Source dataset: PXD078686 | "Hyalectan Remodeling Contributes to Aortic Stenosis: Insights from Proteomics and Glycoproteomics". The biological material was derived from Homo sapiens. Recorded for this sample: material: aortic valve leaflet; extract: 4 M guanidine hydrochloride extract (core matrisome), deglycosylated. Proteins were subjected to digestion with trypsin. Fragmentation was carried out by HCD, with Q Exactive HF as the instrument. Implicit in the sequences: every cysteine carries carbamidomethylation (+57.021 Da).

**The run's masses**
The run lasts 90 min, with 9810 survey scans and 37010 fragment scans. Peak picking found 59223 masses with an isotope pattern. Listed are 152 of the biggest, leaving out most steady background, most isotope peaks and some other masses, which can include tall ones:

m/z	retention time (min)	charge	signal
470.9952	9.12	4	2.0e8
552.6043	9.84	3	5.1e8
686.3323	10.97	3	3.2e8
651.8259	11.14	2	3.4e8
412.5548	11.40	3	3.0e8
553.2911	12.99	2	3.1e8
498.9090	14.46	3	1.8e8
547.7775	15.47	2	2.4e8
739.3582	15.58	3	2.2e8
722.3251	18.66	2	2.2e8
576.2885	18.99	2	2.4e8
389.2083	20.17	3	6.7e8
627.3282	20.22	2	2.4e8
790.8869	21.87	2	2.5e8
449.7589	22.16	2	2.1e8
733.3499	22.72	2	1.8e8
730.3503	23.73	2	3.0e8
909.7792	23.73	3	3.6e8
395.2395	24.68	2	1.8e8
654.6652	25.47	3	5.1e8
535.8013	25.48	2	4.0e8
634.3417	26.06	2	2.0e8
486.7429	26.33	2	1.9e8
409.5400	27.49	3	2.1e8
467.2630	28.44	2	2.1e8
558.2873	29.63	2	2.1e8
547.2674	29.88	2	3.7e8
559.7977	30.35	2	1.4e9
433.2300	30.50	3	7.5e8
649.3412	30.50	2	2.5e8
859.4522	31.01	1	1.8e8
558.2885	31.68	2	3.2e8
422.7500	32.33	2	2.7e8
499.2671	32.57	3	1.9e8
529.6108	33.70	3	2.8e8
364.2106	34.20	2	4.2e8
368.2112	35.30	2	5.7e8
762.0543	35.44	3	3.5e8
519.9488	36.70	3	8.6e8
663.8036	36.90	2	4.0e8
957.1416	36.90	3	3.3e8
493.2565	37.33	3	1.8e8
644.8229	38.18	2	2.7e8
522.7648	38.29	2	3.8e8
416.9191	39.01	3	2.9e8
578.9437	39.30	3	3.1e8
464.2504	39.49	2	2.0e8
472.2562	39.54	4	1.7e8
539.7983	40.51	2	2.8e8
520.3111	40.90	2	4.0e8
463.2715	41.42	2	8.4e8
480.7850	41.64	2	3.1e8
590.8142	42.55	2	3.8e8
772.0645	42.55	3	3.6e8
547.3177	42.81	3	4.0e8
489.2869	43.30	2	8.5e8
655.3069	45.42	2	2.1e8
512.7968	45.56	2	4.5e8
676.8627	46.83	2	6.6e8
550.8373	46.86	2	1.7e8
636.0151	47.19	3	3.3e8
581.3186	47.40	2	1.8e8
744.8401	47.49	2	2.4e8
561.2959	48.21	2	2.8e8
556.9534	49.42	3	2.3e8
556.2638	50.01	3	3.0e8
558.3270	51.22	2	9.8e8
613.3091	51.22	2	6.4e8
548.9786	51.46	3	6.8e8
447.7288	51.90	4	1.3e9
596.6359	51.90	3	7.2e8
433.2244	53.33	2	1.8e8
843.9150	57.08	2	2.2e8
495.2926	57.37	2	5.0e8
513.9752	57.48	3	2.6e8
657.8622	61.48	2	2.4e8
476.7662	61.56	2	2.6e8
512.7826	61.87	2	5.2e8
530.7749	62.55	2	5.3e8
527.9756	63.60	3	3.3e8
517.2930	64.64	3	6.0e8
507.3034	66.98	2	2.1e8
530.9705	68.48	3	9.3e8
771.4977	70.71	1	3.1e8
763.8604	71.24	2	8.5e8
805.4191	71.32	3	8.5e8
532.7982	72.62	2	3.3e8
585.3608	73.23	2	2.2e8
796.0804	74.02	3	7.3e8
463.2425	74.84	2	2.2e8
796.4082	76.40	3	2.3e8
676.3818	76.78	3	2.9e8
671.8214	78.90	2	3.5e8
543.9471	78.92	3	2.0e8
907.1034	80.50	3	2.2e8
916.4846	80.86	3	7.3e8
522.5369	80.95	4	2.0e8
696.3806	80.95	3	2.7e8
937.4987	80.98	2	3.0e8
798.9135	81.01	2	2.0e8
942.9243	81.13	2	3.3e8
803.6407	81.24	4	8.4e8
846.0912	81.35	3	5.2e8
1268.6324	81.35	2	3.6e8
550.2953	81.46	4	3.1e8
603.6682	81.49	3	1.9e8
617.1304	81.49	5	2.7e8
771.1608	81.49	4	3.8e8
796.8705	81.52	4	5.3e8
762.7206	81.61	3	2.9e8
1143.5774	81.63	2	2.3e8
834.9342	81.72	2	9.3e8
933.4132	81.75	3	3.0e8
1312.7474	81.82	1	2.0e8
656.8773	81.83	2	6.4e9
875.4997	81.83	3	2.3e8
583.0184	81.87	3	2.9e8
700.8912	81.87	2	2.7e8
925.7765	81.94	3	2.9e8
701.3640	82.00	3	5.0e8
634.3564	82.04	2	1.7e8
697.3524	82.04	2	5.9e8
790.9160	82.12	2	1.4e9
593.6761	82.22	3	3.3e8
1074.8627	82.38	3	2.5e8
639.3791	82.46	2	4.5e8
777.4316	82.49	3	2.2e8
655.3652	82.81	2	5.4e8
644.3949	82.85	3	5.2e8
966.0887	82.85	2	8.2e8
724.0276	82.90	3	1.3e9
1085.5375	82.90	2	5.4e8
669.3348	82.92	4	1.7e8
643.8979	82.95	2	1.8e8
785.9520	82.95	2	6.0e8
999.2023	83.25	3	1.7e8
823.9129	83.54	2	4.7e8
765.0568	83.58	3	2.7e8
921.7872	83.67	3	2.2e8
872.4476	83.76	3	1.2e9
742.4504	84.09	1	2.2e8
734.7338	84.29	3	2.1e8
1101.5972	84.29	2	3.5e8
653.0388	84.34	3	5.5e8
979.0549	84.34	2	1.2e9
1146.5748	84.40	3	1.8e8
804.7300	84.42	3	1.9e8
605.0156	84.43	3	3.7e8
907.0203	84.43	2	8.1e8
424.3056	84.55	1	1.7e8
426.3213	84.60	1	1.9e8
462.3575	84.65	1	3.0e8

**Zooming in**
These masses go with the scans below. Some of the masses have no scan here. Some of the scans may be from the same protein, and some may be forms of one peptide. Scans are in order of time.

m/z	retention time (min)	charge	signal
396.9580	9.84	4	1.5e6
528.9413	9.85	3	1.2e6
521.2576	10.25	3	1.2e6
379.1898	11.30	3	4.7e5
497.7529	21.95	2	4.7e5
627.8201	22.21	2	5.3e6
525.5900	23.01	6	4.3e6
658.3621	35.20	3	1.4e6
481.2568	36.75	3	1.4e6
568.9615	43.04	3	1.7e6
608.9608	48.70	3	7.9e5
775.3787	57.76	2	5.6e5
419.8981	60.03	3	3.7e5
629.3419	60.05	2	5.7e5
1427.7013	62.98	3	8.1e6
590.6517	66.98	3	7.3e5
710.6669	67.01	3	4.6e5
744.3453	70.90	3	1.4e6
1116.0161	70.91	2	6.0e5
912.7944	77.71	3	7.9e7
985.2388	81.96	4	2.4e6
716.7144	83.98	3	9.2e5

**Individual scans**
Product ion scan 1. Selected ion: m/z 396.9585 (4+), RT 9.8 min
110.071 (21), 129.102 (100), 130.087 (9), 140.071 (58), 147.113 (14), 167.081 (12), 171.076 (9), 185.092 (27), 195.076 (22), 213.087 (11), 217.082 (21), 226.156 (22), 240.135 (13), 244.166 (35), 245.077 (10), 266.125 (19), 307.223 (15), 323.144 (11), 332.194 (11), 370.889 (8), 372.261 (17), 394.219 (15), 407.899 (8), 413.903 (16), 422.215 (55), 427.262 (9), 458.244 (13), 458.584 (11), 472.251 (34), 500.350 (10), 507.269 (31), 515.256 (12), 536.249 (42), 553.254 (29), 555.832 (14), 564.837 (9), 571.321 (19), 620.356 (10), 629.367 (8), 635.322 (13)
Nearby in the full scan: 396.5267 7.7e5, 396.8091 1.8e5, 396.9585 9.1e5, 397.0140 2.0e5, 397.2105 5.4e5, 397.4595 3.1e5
Candidate: [-17.0265]-QTDEEKEELKKPK - high
Peak assignments: 129.102 y1-H2O; 244.166 y2; 185.092 a2; 226.156 y2-H2O; 195.076 b2-H2O; 372.261 y3; 307.223 y5 2+; 555.832 y9-H2O 2+; 147.113 y1; 458.244 y11 3+; 213.087 b2; 620.356 y10-H2O 2+; 500.350 y4; 427.262 y7-H2O 2+; 130.087 y1-NH3; 564.837 y9 2+

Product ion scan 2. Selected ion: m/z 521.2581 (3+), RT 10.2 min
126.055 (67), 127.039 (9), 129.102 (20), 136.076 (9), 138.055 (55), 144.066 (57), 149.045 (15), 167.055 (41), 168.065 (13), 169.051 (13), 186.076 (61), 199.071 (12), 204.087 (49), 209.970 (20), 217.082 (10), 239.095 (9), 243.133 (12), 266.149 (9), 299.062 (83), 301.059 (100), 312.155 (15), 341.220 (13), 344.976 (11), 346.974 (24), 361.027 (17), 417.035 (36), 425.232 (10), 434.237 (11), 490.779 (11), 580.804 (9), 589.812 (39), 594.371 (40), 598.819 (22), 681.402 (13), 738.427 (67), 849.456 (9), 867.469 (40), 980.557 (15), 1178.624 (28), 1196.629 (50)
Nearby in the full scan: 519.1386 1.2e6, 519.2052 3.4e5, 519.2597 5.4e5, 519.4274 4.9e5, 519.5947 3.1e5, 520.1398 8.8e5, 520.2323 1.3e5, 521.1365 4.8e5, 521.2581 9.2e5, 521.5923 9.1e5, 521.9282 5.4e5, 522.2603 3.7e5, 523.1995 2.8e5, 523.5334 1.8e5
Candidate: ESLEGSPRPPK with O-linked sugar of composition HexNAc1Hex1 (+365.132 Da); the site is not settled - fairly high
Peak assignments: 738.427 y7; 186.076 oxonium HexNAc-H2O; 144.066 oxonium HexNAc fragment; 138.055 oxonium HexNAc fragment; 1196.629 Y0; 204.087 oxonium HexNAc; 867.469 y8; 594.371 y5; 598.819 Y0 2+; 129.102 y1-H2O; 312.155 b3-H2O; 980.557 y9; 681.402 y6; 168.065 oxonium HexNAc-2H2O; 341.220 y3; 243.133 LE internal; 199.071 b2-H2O; 434.237 y8 2+; 490.779 y9 2+; 217.082 b2; 425.232 y8-H2O 2+; 849.456 y8-H2O

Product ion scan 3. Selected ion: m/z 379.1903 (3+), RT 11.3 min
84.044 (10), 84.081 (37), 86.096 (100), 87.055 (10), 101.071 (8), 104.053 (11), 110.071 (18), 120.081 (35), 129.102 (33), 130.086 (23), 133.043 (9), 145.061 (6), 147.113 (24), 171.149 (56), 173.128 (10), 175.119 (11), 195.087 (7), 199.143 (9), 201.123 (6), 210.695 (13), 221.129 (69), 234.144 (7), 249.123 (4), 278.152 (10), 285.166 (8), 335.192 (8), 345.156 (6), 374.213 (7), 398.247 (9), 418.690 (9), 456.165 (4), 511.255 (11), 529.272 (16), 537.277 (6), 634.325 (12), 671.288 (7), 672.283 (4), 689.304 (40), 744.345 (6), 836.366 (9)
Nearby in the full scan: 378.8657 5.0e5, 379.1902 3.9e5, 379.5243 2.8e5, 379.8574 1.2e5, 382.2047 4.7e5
Candidate: VVTFCGHTSK - high
Peak assignments: 221.129 TF-CO internal; 171.149 a2; 689.304 y6; 84.081 K-NH3 immonium; 120.081 F immonium; 129.102 y1-H2O; 147.113 y1; 130.086 y1-NH3; 110.071 H immonium; 529.272 y5; 511.255 y5-H2O; 173.128 VT-CO internal; 418.690 y7 2+; 836.366 y7; 199.143 b2; 133.043 C(cam) immonium; 335.192 y3; 671.288 y6-H2O; 234.144 y2; 195.087 GH internal; 345.156 y6 2+; 201.123 VT internal; 672.283 y6-NH3; 456.165 CGHT internal; 249.123 TF internal

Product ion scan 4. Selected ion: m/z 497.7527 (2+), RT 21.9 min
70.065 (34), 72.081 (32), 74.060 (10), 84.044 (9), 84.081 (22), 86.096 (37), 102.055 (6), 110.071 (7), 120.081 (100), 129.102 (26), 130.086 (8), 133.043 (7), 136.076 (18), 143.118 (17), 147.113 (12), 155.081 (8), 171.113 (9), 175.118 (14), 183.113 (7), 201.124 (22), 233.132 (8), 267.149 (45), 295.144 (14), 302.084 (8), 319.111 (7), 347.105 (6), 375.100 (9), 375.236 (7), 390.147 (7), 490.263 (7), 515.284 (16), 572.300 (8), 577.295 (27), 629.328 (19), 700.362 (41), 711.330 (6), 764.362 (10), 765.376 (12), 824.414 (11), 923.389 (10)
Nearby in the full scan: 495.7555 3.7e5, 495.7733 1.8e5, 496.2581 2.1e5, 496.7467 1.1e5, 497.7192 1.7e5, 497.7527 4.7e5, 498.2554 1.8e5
Candidate: FFAGGPP[+15.9949]ASK - very low; alternatively FFAGGP[+15.9949]PASK - very low
The site of the modification is ambiguous.
Peak assignments, taking the likeliest candidate: 120.081 F immonium; 267.149 a2; 700.362 y8; 70.065 P immonium; 129.102 y1-H2O; 84.081 K-NH3 immonium; 629.328 y7; 515.284 y5; 295.144 b2; 147.113 y1; 130.086 y1-NH3; 155.081 GP internal; 572.300 y6

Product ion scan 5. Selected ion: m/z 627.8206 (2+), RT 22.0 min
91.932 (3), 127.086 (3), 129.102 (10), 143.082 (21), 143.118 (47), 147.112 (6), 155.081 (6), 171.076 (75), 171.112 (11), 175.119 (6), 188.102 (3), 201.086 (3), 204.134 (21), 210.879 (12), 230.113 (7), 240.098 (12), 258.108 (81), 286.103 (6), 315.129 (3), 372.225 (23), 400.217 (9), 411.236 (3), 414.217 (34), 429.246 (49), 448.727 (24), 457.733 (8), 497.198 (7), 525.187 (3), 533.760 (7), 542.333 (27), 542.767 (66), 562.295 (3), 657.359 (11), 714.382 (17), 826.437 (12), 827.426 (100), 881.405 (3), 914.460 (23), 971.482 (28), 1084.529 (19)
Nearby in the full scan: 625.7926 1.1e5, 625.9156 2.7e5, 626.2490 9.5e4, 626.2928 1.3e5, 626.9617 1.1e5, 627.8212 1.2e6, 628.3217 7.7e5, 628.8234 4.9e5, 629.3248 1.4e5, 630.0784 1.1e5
Candidate: GSLGP[+15.9949]P[+15.9949]GP[+15.9949]P[+15.9949]GLGGK - very low; alternatively GLSGP[+15.9949]P[+15.9949]GP[+15.9949]P[+15.9949]GLGGK - very low
The peaks leave doubt about the order of one residue pair.
Peak assignments, taking the likeliest candidate: 827.426 y9; 414.217 y9 2+; 204.134 y2; 714.382 y8; 657.359 y7; 129.102 y1-H2O; 147.112 y1; 881.405 b10

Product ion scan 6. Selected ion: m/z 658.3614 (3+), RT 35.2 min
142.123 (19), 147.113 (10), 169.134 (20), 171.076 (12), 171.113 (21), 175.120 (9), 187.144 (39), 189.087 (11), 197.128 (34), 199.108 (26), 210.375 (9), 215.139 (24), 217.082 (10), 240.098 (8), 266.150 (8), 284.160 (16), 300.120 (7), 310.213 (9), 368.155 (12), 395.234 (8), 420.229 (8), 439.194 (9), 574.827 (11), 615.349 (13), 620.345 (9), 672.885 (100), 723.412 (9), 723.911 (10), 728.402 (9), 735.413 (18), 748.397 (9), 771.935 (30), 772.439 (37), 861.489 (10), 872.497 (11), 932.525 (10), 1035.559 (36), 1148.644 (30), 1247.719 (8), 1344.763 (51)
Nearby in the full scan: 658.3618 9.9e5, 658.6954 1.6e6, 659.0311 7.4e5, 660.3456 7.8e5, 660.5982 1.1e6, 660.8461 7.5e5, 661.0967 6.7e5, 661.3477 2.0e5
Candidate: ITSEPTPVIYTRPGNTVK - high
Peak assignments: 672.885 y12 2+; 1344.763 y12; 187.144 a2; 772.439 y14 2+ isotope; 1035.559 y9; 197.128 b2-H2O; 771.935 y14 2+; 1148.644 y10; 199.108 PT internal; 215.139 b2; 171.113 PT-CO internal; 284.160 b3-H2O; 615.349 y6; 171.076 TS-H2O internal; 872.497 y8; 574.827 y10 2+; 189.087 TS internal; 723.911 y13 2+ isotope; 147.113 y1; 217.082 SE internal; 723.412 y13 2+; 728.402 b13 2+; 748.397 b14-NH3 2+; 310.213 PVI internal; 1247.719 y11

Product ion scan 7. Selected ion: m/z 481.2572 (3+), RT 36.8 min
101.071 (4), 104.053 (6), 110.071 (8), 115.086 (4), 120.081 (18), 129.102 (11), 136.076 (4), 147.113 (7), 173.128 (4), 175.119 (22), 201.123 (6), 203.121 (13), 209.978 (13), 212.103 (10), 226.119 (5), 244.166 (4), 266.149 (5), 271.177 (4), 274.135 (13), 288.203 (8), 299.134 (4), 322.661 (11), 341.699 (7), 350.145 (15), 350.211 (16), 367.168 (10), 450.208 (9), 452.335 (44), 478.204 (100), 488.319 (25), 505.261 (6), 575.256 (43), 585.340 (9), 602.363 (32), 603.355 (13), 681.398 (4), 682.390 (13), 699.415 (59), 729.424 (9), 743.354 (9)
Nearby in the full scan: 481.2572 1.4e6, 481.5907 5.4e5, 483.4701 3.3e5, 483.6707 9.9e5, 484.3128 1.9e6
Candidate: [-17.0265]-QTHQPPAPNSLIR - high
Peak assignments: 478.204 b4; 699.415 y6; 575.256 b5; 602.363 y5; 488.319 y4; 175.119 y1; 350.211 y6 2+; 350.145 b3; 682.390 y6-NH3; 212.103 PN internal; 585.340 y5-NH3; 743.354 b7; 450.208 a4; 288.203 y2; 110.071 H immonium; 341.699 y6-NH3 2+; 201.123 SL internal; 266.149 PPA internal; 226.119 QP internal; 299.134 PNS internal; 173.128 SL-CO internal; 271.177 y2-NH3; 101.071 Q immonium; 681.398 y6-H2O

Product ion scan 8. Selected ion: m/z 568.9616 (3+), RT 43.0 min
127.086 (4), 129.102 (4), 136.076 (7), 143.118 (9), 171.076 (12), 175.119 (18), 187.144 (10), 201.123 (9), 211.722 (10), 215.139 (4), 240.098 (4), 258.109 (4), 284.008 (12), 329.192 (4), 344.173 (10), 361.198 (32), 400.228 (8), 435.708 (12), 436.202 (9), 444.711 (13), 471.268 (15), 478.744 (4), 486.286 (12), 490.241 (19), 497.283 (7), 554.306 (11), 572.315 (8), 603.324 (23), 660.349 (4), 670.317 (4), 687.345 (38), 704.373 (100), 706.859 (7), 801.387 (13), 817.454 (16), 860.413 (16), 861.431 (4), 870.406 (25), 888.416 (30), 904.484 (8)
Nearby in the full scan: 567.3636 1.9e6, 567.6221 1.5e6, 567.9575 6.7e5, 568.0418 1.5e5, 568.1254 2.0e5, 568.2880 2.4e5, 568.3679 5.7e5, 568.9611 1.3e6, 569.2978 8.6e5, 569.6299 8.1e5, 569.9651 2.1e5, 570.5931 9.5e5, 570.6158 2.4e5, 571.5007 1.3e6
Candidate: RVSQTDNSITLEWR - high
Peak assignments: 704.373 y5; 687.345 b6; 361.198 y2; 888.416 b8; 870.406 b8-H2O; 603.324 y4; 490.241 y3; 175.119 y1; 817.454 y6; 471.268 b4; 801.387 b7; 444.711 b8 2+; 435.708 b8-H2O 2+; 554.306 b5-H2O; 344.173 b6 2+; 187.144 IT-CO internal; 436.202 b8-NH3 2+; 201.123 SI internal; 572.315 b5; 400.228 y6-H2O 2+; 904.484 y7; 215.139 IT internal; 670.317 b6-NH3

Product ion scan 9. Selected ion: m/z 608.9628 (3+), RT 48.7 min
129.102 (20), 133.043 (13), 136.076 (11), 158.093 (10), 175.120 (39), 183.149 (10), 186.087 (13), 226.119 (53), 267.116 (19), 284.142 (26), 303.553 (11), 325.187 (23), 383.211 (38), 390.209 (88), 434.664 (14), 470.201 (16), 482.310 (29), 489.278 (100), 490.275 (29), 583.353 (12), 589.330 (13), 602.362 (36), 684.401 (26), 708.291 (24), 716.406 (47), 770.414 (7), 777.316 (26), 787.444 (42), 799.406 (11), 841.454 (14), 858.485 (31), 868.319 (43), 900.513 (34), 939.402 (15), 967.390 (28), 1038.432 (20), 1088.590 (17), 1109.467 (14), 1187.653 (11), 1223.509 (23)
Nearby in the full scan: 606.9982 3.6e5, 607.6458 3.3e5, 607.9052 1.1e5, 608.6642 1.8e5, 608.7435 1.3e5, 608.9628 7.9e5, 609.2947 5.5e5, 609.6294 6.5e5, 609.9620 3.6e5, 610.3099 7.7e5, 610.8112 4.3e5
Candidate: DSGRYECVAANLVGSAR - high
Peak assignments: 489.278 y5; 390.209 y4; 716.406 y7; 868.319 b7; 787.444 y8; 175.120 y1; 602.362 y6; 858.485 y9; 967.390 b8; 708.291 b6; 1223.509 b11; 1038.432 b9; 939.402 a8; 434.664 b7 2+; 1109.467 b10; 841.454 y9-NH3; 186.087 AN internal; 133.043 C(cam) immonium; 136.076 Y immonium; 158.093 y1-NH3; 770.414 y8-NH3

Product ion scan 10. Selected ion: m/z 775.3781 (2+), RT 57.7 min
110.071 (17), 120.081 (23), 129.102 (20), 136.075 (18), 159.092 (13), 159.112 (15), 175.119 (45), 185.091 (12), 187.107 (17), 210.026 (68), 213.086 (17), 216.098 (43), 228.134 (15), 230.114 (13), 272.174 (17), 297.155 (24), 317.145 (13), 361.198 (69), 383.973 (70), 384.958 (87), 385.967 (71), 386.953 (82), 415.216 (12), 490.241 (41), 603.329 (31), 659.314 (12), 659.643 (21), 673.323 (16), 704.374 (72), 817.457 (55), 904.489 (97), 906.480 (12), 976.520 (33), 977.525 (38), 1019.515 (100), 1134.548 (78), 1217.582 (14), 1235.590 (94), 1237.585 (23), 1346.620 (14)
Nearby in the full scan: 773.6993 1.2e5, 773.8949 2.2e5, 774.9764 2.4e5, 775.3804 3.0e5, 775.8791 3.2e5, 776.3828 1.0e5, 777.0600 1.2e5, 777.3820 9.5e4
Against scan 8, the neutral mass is about 155.12 Da lighter. Recurring here: scan 8's y1, y2, y3, y4, y5, y6 and y7.
Candidate: VSQTDN[+0.9840]SITLEWR - high
Peak assignments: 1019.515 y8; 904.489 y7; 1235.590 y10; 1134.548 y9; 704.374 y5; 361.198 y2; 817.457 y6; 175.119 y1; 216.098 SQ internal; 490.241 y3; 603.329 y4; 297.155 b3-H2O; 187.107 b2; 673.323 y11-H2O 2+; 159.112 a2; 1217.582 y10-H2O; 1346.620 y11-NH3; 159.092 W immonium; 230.114 QT internal; 317.145 SQT internal

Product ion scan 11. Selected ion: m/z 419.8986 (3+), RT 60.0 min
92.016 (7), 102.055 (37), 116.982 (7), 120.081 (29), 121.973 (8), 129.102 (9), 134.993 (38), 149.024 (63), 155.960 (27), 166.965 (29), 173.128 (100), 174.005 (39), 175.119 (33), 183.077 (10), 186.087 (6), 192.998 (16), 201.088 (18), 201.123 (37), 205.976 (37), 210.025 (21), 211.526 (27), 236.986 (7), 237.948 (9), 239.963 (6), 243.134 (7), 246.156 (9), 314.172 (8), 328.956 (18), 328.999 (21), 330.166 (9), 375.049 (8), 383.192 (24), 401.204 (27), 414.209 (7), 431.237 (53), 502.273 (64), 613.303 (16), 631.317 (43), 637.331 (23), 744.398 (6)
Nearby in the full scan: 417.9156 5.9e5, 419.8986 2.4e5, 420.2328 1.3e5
Candidate: SIEALLEAGQAR - high
Peak assignments: 173.128 a2; 502.273 y5; 431.237 y4; 631.317 y6; 201.123 b2; 102.055 E immonium; 175.119 y1; 401.204 b4; 383.192 b4-H2O; 201.088 EA internal; 613.303 y6-H2O; 183.077 EA-H2O internal; 330.166 b3; 246.156 y2; 314.172 IEA internal; 414.209 y4-NH3; 243.134 IE internal; 186.087 GQ internal; 744.398 y7

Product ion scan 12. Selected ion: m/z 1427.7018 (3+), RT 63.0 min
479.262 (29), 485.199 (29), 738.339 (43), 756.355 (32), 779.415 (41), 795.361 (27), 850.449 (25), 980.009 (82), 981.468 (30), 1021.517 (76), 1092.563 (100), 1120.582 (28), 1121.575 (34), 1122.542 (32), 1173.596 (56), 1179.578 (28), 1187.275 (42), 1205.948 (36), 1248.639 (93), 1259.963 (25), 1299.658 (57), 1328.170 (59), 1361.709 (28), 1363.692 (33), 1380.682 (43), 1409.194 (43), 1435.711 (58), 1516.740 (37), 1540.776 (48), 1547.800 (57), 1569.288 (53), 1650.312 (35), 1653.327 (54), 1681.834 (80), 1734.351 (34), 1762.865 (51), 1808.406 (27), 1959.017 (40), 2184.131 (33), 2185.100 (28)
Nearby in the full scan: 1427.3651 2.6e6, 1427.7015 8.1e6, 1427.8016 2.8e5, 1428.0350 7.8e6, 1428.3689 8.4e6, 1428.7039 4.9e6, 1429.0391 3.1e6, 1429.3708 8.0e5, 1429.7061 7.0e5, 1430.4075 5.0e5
Candidate: no confident match

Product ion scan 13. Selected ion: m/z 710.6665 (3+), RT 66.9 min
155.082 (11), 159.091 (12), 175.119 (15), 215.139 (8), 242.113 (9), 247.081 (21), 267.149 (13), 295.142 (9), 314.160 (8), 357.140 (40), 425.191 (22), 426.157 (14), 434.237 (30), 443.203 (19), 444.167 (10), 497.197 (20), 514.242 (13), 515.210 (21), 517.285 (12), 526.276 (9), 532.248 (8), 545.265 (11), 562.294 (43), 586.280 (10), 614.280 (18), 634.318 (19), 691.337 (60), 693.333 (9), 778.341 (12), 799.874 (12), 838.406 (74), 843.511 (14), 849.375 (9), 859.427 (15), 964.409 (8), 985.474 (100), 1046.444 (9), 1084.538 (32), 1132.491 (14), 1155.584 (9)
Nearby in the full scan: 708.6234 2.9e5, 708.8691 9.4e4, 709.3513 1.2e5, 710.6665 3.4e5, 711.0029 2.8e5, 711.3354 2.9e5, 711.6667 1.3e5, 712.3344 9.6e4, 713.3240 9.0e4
Candidate: EN[+0.9840]LTAPGSDSAVFFEQGTTR via the M+2 peak - fairly high
Peak assignments: 985.474 y8; 838.406 y7; 691.337 y6; 562.294 y5; 357.140 PGSD internal; 1084.538 y9; 434.237 y4; 515.210 PGSDSA internal; 175.119 y1; 267.149 FF-CO internal; 799.874 y15 2+; 155.082 PG internal; 545.265 y5-NH3; 242.113 PGS internal; 295.142 FF internal; 1155.584 y10; 215.139 LT internal

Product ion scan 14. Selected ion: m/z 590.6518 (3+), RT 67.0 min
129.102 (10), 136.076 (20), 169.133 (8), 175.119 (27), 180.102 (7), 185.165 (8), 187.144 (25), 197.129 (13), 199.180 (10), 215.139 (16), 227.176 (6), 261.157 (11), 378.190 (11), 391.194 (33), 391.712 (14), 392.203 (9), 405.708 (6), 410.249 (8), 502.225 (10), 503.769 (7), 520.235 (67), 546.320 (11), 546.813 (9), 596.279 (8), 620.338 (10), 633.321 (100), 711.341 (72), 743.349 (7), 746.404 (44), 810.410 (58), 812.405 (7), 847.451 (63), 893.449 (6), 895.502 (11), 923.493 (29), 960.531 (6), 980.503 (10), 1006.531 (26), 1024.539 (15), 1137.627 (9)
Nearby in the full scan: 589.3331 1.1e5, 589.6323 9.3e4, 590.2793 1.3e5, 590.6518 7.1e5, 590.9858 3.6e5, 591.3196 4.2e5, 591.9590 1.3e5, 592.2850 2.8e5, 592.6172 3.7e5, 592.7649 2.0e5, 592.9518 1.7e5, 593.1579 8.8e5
Candidate: GPVREGDVLTLLESER - high
Peak assignments: 633.321 y5; 711.341 b7; 520.235 y4; 847.451 y7; 810.410 b8; 746.404 y6; 391.194 y3; 923.493 b9; 175.119 y1; 1006.531 b10-H2O; 187.144 LT-CO internal; 215.139 LT internal; 1024.539 b10; 197.129 PV internal; 895.502 a9; 199.180 LL-CO internal; 502.225 y4-H2O; 1137.627 b11; 410.249 b4; 169.133 PV-CO internal; 503.769 b10-H2O 2+; 405.708 b8 2+; 227.176 LL internal; 960.531 y8

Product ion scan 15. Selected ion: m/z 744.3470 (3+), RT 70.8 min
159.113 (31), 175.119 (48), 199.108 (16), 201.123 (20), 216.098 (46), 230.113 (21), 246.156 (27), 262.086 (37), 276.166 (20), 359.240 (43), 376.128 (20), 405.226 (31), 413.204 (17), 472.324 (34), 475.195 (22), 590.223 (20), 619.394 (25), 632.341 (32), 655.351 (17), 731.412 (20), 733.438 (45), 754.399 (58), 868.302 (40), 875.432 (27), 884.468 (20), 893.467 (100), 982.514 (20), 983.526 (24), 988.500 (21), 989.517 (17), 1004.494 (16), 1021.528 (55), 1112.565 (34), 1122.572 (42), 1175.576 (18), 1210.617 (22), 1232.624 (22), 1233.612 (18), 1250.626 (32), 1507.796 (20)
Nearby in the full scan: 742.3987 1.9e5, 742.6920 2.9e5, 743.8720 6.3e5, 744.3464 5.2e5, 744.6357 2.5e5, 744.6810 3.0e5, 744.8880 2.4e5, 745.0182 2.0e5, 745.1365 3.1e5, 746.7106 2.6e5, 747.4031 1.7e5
Candidate: TCNVDYDIGATQCNFILAR - high
Peak assignments: 893.467 y7; 1021.528 y8; 175.119 y1; 733.438 y6; 359.240 y3; 1122.572 y9; 262.086 b2; 472.324 y4; 1250.626 y11; 246.156 y2; 619.394 y5; 475.195 b4; 1232.624 y11-H2O; 230.113 TQ internal; 376.128 b3; 590.223 b5; 1233.612 y11-NH3; 1004.494 y8-NH3

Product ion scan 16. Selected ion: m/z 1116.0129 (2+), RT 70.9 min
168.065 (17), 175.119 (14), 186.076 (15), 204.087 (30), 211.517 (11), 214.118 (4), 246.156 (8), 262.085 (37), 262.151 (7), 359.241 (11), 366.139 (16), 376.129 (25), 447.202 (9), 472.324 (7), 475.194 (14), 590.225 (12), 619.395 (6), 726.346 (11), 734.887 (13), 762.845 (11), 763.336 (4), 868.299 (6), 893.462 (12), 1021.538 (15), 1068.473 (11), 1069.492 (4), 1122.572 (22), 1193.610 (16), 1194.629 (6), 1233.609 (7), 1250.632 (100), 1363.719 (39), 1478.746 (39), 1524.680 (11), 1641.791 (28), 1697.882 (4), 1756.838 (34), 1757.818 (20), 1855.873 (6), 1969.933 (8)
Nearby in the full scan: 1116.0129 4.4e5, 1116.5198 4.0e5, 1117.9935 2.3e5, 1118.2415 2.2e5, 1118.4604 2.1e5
Same neutral mass as scan 15, in a different charge state and at about the same time. Recurring here: scan 15's y2, y3, y4, y5, y7, y8, y9 and y11.
Candidate: TCNVDYDIGATQCNFILAR - high
Peak assignments: 1250.632 y11; 1478.746 y13; 1363.719 y12; 262.085 b2; 1756.838 y15; 1641.791 y14; 376.129 b3; 1122.572 y9; 1193.610 y10; 1021.538 y8; 175.119 y1; 475.194 b4; 893.462 y7; 590.225 b5; 359.241 y3; 447.202 a4; 246.156 y2; 1969.933 y17; 472.324 y4; 1233.609 y11-NH3; 1855.873 y16; 619.395 y5; 214.118 NV internal

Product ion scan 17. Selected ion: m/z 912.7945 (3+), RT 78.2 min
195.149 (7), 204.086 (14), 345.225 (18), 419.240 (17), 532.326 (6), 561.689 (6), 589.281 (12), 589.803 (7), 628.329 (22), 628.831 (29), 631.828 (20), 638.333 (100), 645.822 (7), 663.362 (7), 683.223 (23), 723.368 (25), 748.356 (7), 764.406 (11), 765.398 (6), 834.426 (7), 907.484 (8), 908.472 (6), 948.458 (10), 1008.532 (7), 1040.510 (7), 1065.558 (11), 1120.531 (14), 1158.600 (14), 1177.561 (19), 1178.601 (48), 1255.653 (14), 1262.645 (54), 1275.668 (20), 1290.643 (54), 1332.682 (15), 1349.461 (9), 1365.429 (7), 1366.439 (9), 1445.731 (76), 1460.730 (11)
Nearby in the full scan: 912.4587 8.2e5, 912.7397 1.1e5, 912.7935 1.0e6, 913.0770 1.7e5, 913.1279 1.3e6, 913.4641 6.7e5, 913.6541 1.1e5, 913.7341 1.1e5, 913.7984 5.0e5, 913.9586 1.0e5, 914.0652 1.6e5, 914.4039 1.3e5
Candidate: unassigned

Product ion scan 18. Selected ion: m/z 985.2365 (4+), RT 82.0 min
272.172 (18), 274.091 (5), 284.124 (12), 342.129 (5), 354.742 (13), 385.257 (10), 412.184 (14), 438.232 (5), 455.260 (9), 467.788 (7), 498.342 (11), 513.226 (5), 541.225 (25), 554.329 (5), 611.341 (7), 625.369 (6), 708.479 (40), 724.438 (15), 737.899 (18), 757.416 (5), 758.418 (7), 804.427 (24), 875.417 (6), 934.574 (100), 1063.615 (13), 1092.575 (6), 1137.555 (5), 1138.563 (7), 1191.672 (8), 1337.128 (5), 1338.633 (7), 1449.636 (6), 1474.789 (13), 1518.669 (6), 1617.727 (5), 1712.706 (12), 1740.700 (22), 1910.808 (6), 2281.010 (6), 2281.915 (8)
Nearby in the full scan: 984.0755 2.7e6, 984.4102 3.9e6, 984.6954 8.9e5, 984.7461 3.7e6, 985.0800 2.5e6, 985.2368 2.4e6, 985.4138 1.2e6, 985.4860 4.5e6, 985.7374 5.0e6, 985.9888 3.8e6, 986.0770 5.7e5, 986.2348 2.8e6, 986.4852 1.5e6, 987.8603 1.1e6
Candidate: VVAQGVGIPEDSIFTM[+31.9898]ADRGECVPGEQEPEPILIPR - very low
Peak assignments: 934.574 y8; 708.479 y6; 541.225 PGEQE internal; 737.899 y13 2+; 272.172 y2; 724.438 b8; 412.184 PGEQ internal; 1063.615 y9; 1474.789 y13; 354.742 y6 2+; 284.124 PGE internal; 498.342 y4; 385.257 y3; 455.260 b5; 1191.672 y10; 467.788 y8 2+; 611.341 b7; 554.329 b6; 342.129 PED internal; 438.232 b5-NH3; 1337.128 y23 2+

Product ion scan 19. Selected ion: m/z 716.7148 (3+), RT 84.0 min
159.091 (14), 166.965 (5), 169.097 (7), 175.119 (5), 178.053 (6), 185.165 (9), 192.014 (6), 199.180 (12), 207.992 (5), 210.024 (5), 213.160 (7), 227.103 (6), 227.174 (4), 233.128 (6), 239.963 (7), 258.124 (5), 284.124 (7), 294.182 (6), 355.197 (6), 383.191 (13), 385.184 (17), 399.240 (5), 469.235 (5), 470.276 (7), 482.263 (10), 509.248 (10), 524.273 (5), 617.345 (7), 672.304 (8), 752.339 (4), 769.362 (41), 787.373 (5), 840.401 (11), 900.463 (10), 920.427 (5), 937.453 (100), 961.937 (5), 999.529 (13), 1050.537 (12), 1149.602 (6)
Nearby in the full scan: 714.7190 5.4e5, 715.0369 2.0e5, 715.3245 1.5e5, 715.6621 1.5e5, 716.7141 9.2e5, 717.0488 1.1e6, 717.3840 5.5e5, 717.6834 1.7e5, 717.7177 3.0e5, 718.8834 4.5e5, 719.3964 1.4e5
Candidate: VLWAFPEGVVLPAPYYGNR - high
Peak assignments: 937.453 y8; 769.362 y6; 385.184 y6 2+; 159.091 W immonium; 383.191 PEGV internal; 999.529 b9; 1050.537 y9; 840.401 y7; 509.248 y4; 482.263 PEGVV internal; 900.463 b8; 185.165 a2; 672.304 y5; 284.124 PEG internal; 617.345 b5; 169.097 PA internal; 470.276 b4; 213.160 b2; 227.103 PE internal; 1149.602 y10; 920.427 y8-NH3; 399.240 b3; 469.235 y8 2+; 175.119 y1; 258.124 WA internal; 752.339 y6-NH3

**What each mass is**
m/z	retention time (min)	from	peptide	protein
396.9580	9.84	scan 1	[-17.0265]-QTDEEKEELKKPK	AEBP1
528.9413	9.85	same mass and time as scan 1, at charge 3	[-17.0265]-QTDEEKEELKKPK	AEBP1
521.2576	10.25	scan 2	ESLEGSPRPPK plus O-linked sugar of composition HexNAc1Hex1 (+365.132 Da), site not determined	AEBP1
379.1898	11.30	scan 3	VVTFCGHTSK	C1QC
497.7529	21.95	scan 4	FFAGGPP[+15.9949]ASK (only a guess)	MXRA5, if the peptide is right
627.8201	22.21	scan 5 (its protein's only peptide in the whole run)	GSLGP[+15.9949]P[+15.9949]GP[+15.9949]P[+15.9949]GLGGK (only a guess)	COL9A3, if the peptide is right (rests on one peptide)
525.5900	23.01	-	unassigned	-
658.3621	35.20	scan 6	ITSEPTPVIYTRPGNTVK	MXRA5
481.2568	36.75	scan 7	[-17.0265]-QTHQPPAPNSLIR	C1QC
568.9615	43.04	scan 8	RVSQTDNSITLEWR	TNC
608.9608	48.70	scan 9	DSGRYECVAANLVGSAR	MXRA5
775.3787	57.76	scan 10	VSQTDN[+0.9840]SITLEWR	TNC
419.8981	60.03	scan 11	SIEALLEAGQAR	RRBP1
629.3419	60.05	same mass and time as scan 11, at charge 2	SIEALLEAGQAR	RRBP1
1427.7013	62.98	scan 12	unassigned	-
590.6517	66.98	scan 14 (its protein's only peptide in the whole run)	GPVREGDVLTLLESER	RPS28 (rests on one peptide)
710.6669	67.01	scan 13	EN[+0.9840]LTAPGSDSAVFFEQGTTR via the M+2 peak	CP
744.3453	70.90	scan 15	TCNVDYDIGATQCNFILAR	AEBP1
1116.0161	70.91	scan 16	TCNVDYDIGATQCNFILAR	AEBP1
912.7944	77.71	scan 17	unassigned	-
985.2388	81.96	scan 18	VVAQGVGIPEDSIFTM[+31.9898]ADRGECVPGEQEPEPILIPR (only a guess)	AMBP, if the peptide is right
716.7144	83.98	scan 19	VLWAFPEGVVLPAPYYGNR	MXRA5

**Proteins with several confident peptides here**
- Scans 1, 2, 15 and 16: 3 peptides of Adipocyte enhancer-binding protein 1 (AEBP1, Q8IUX7). These scans cover residues 108-118, 331-343 and 966-984 of its 1158 residues.
- Scans 3 and 7: 2 peptides of Complement C1q subcomponent subunit C (C1QC, P02747). These scans cover residues 127-139 and 189-198 of its 245 residues.
- Scans 6, 9 and 19: 3 peptides of Matrix-remodeling-associated protein 5 (MXRA5, Q9NR99). These scans cover residues 2116-2132, 2476-2494 and 2735-2752 of its 2828 residues. Scan 4 may belong here too.
- Scans 8 and 10: 2 peptides of Tenascin (TNC, P24821). These scans cover residues 901-914 of its 2201 residues.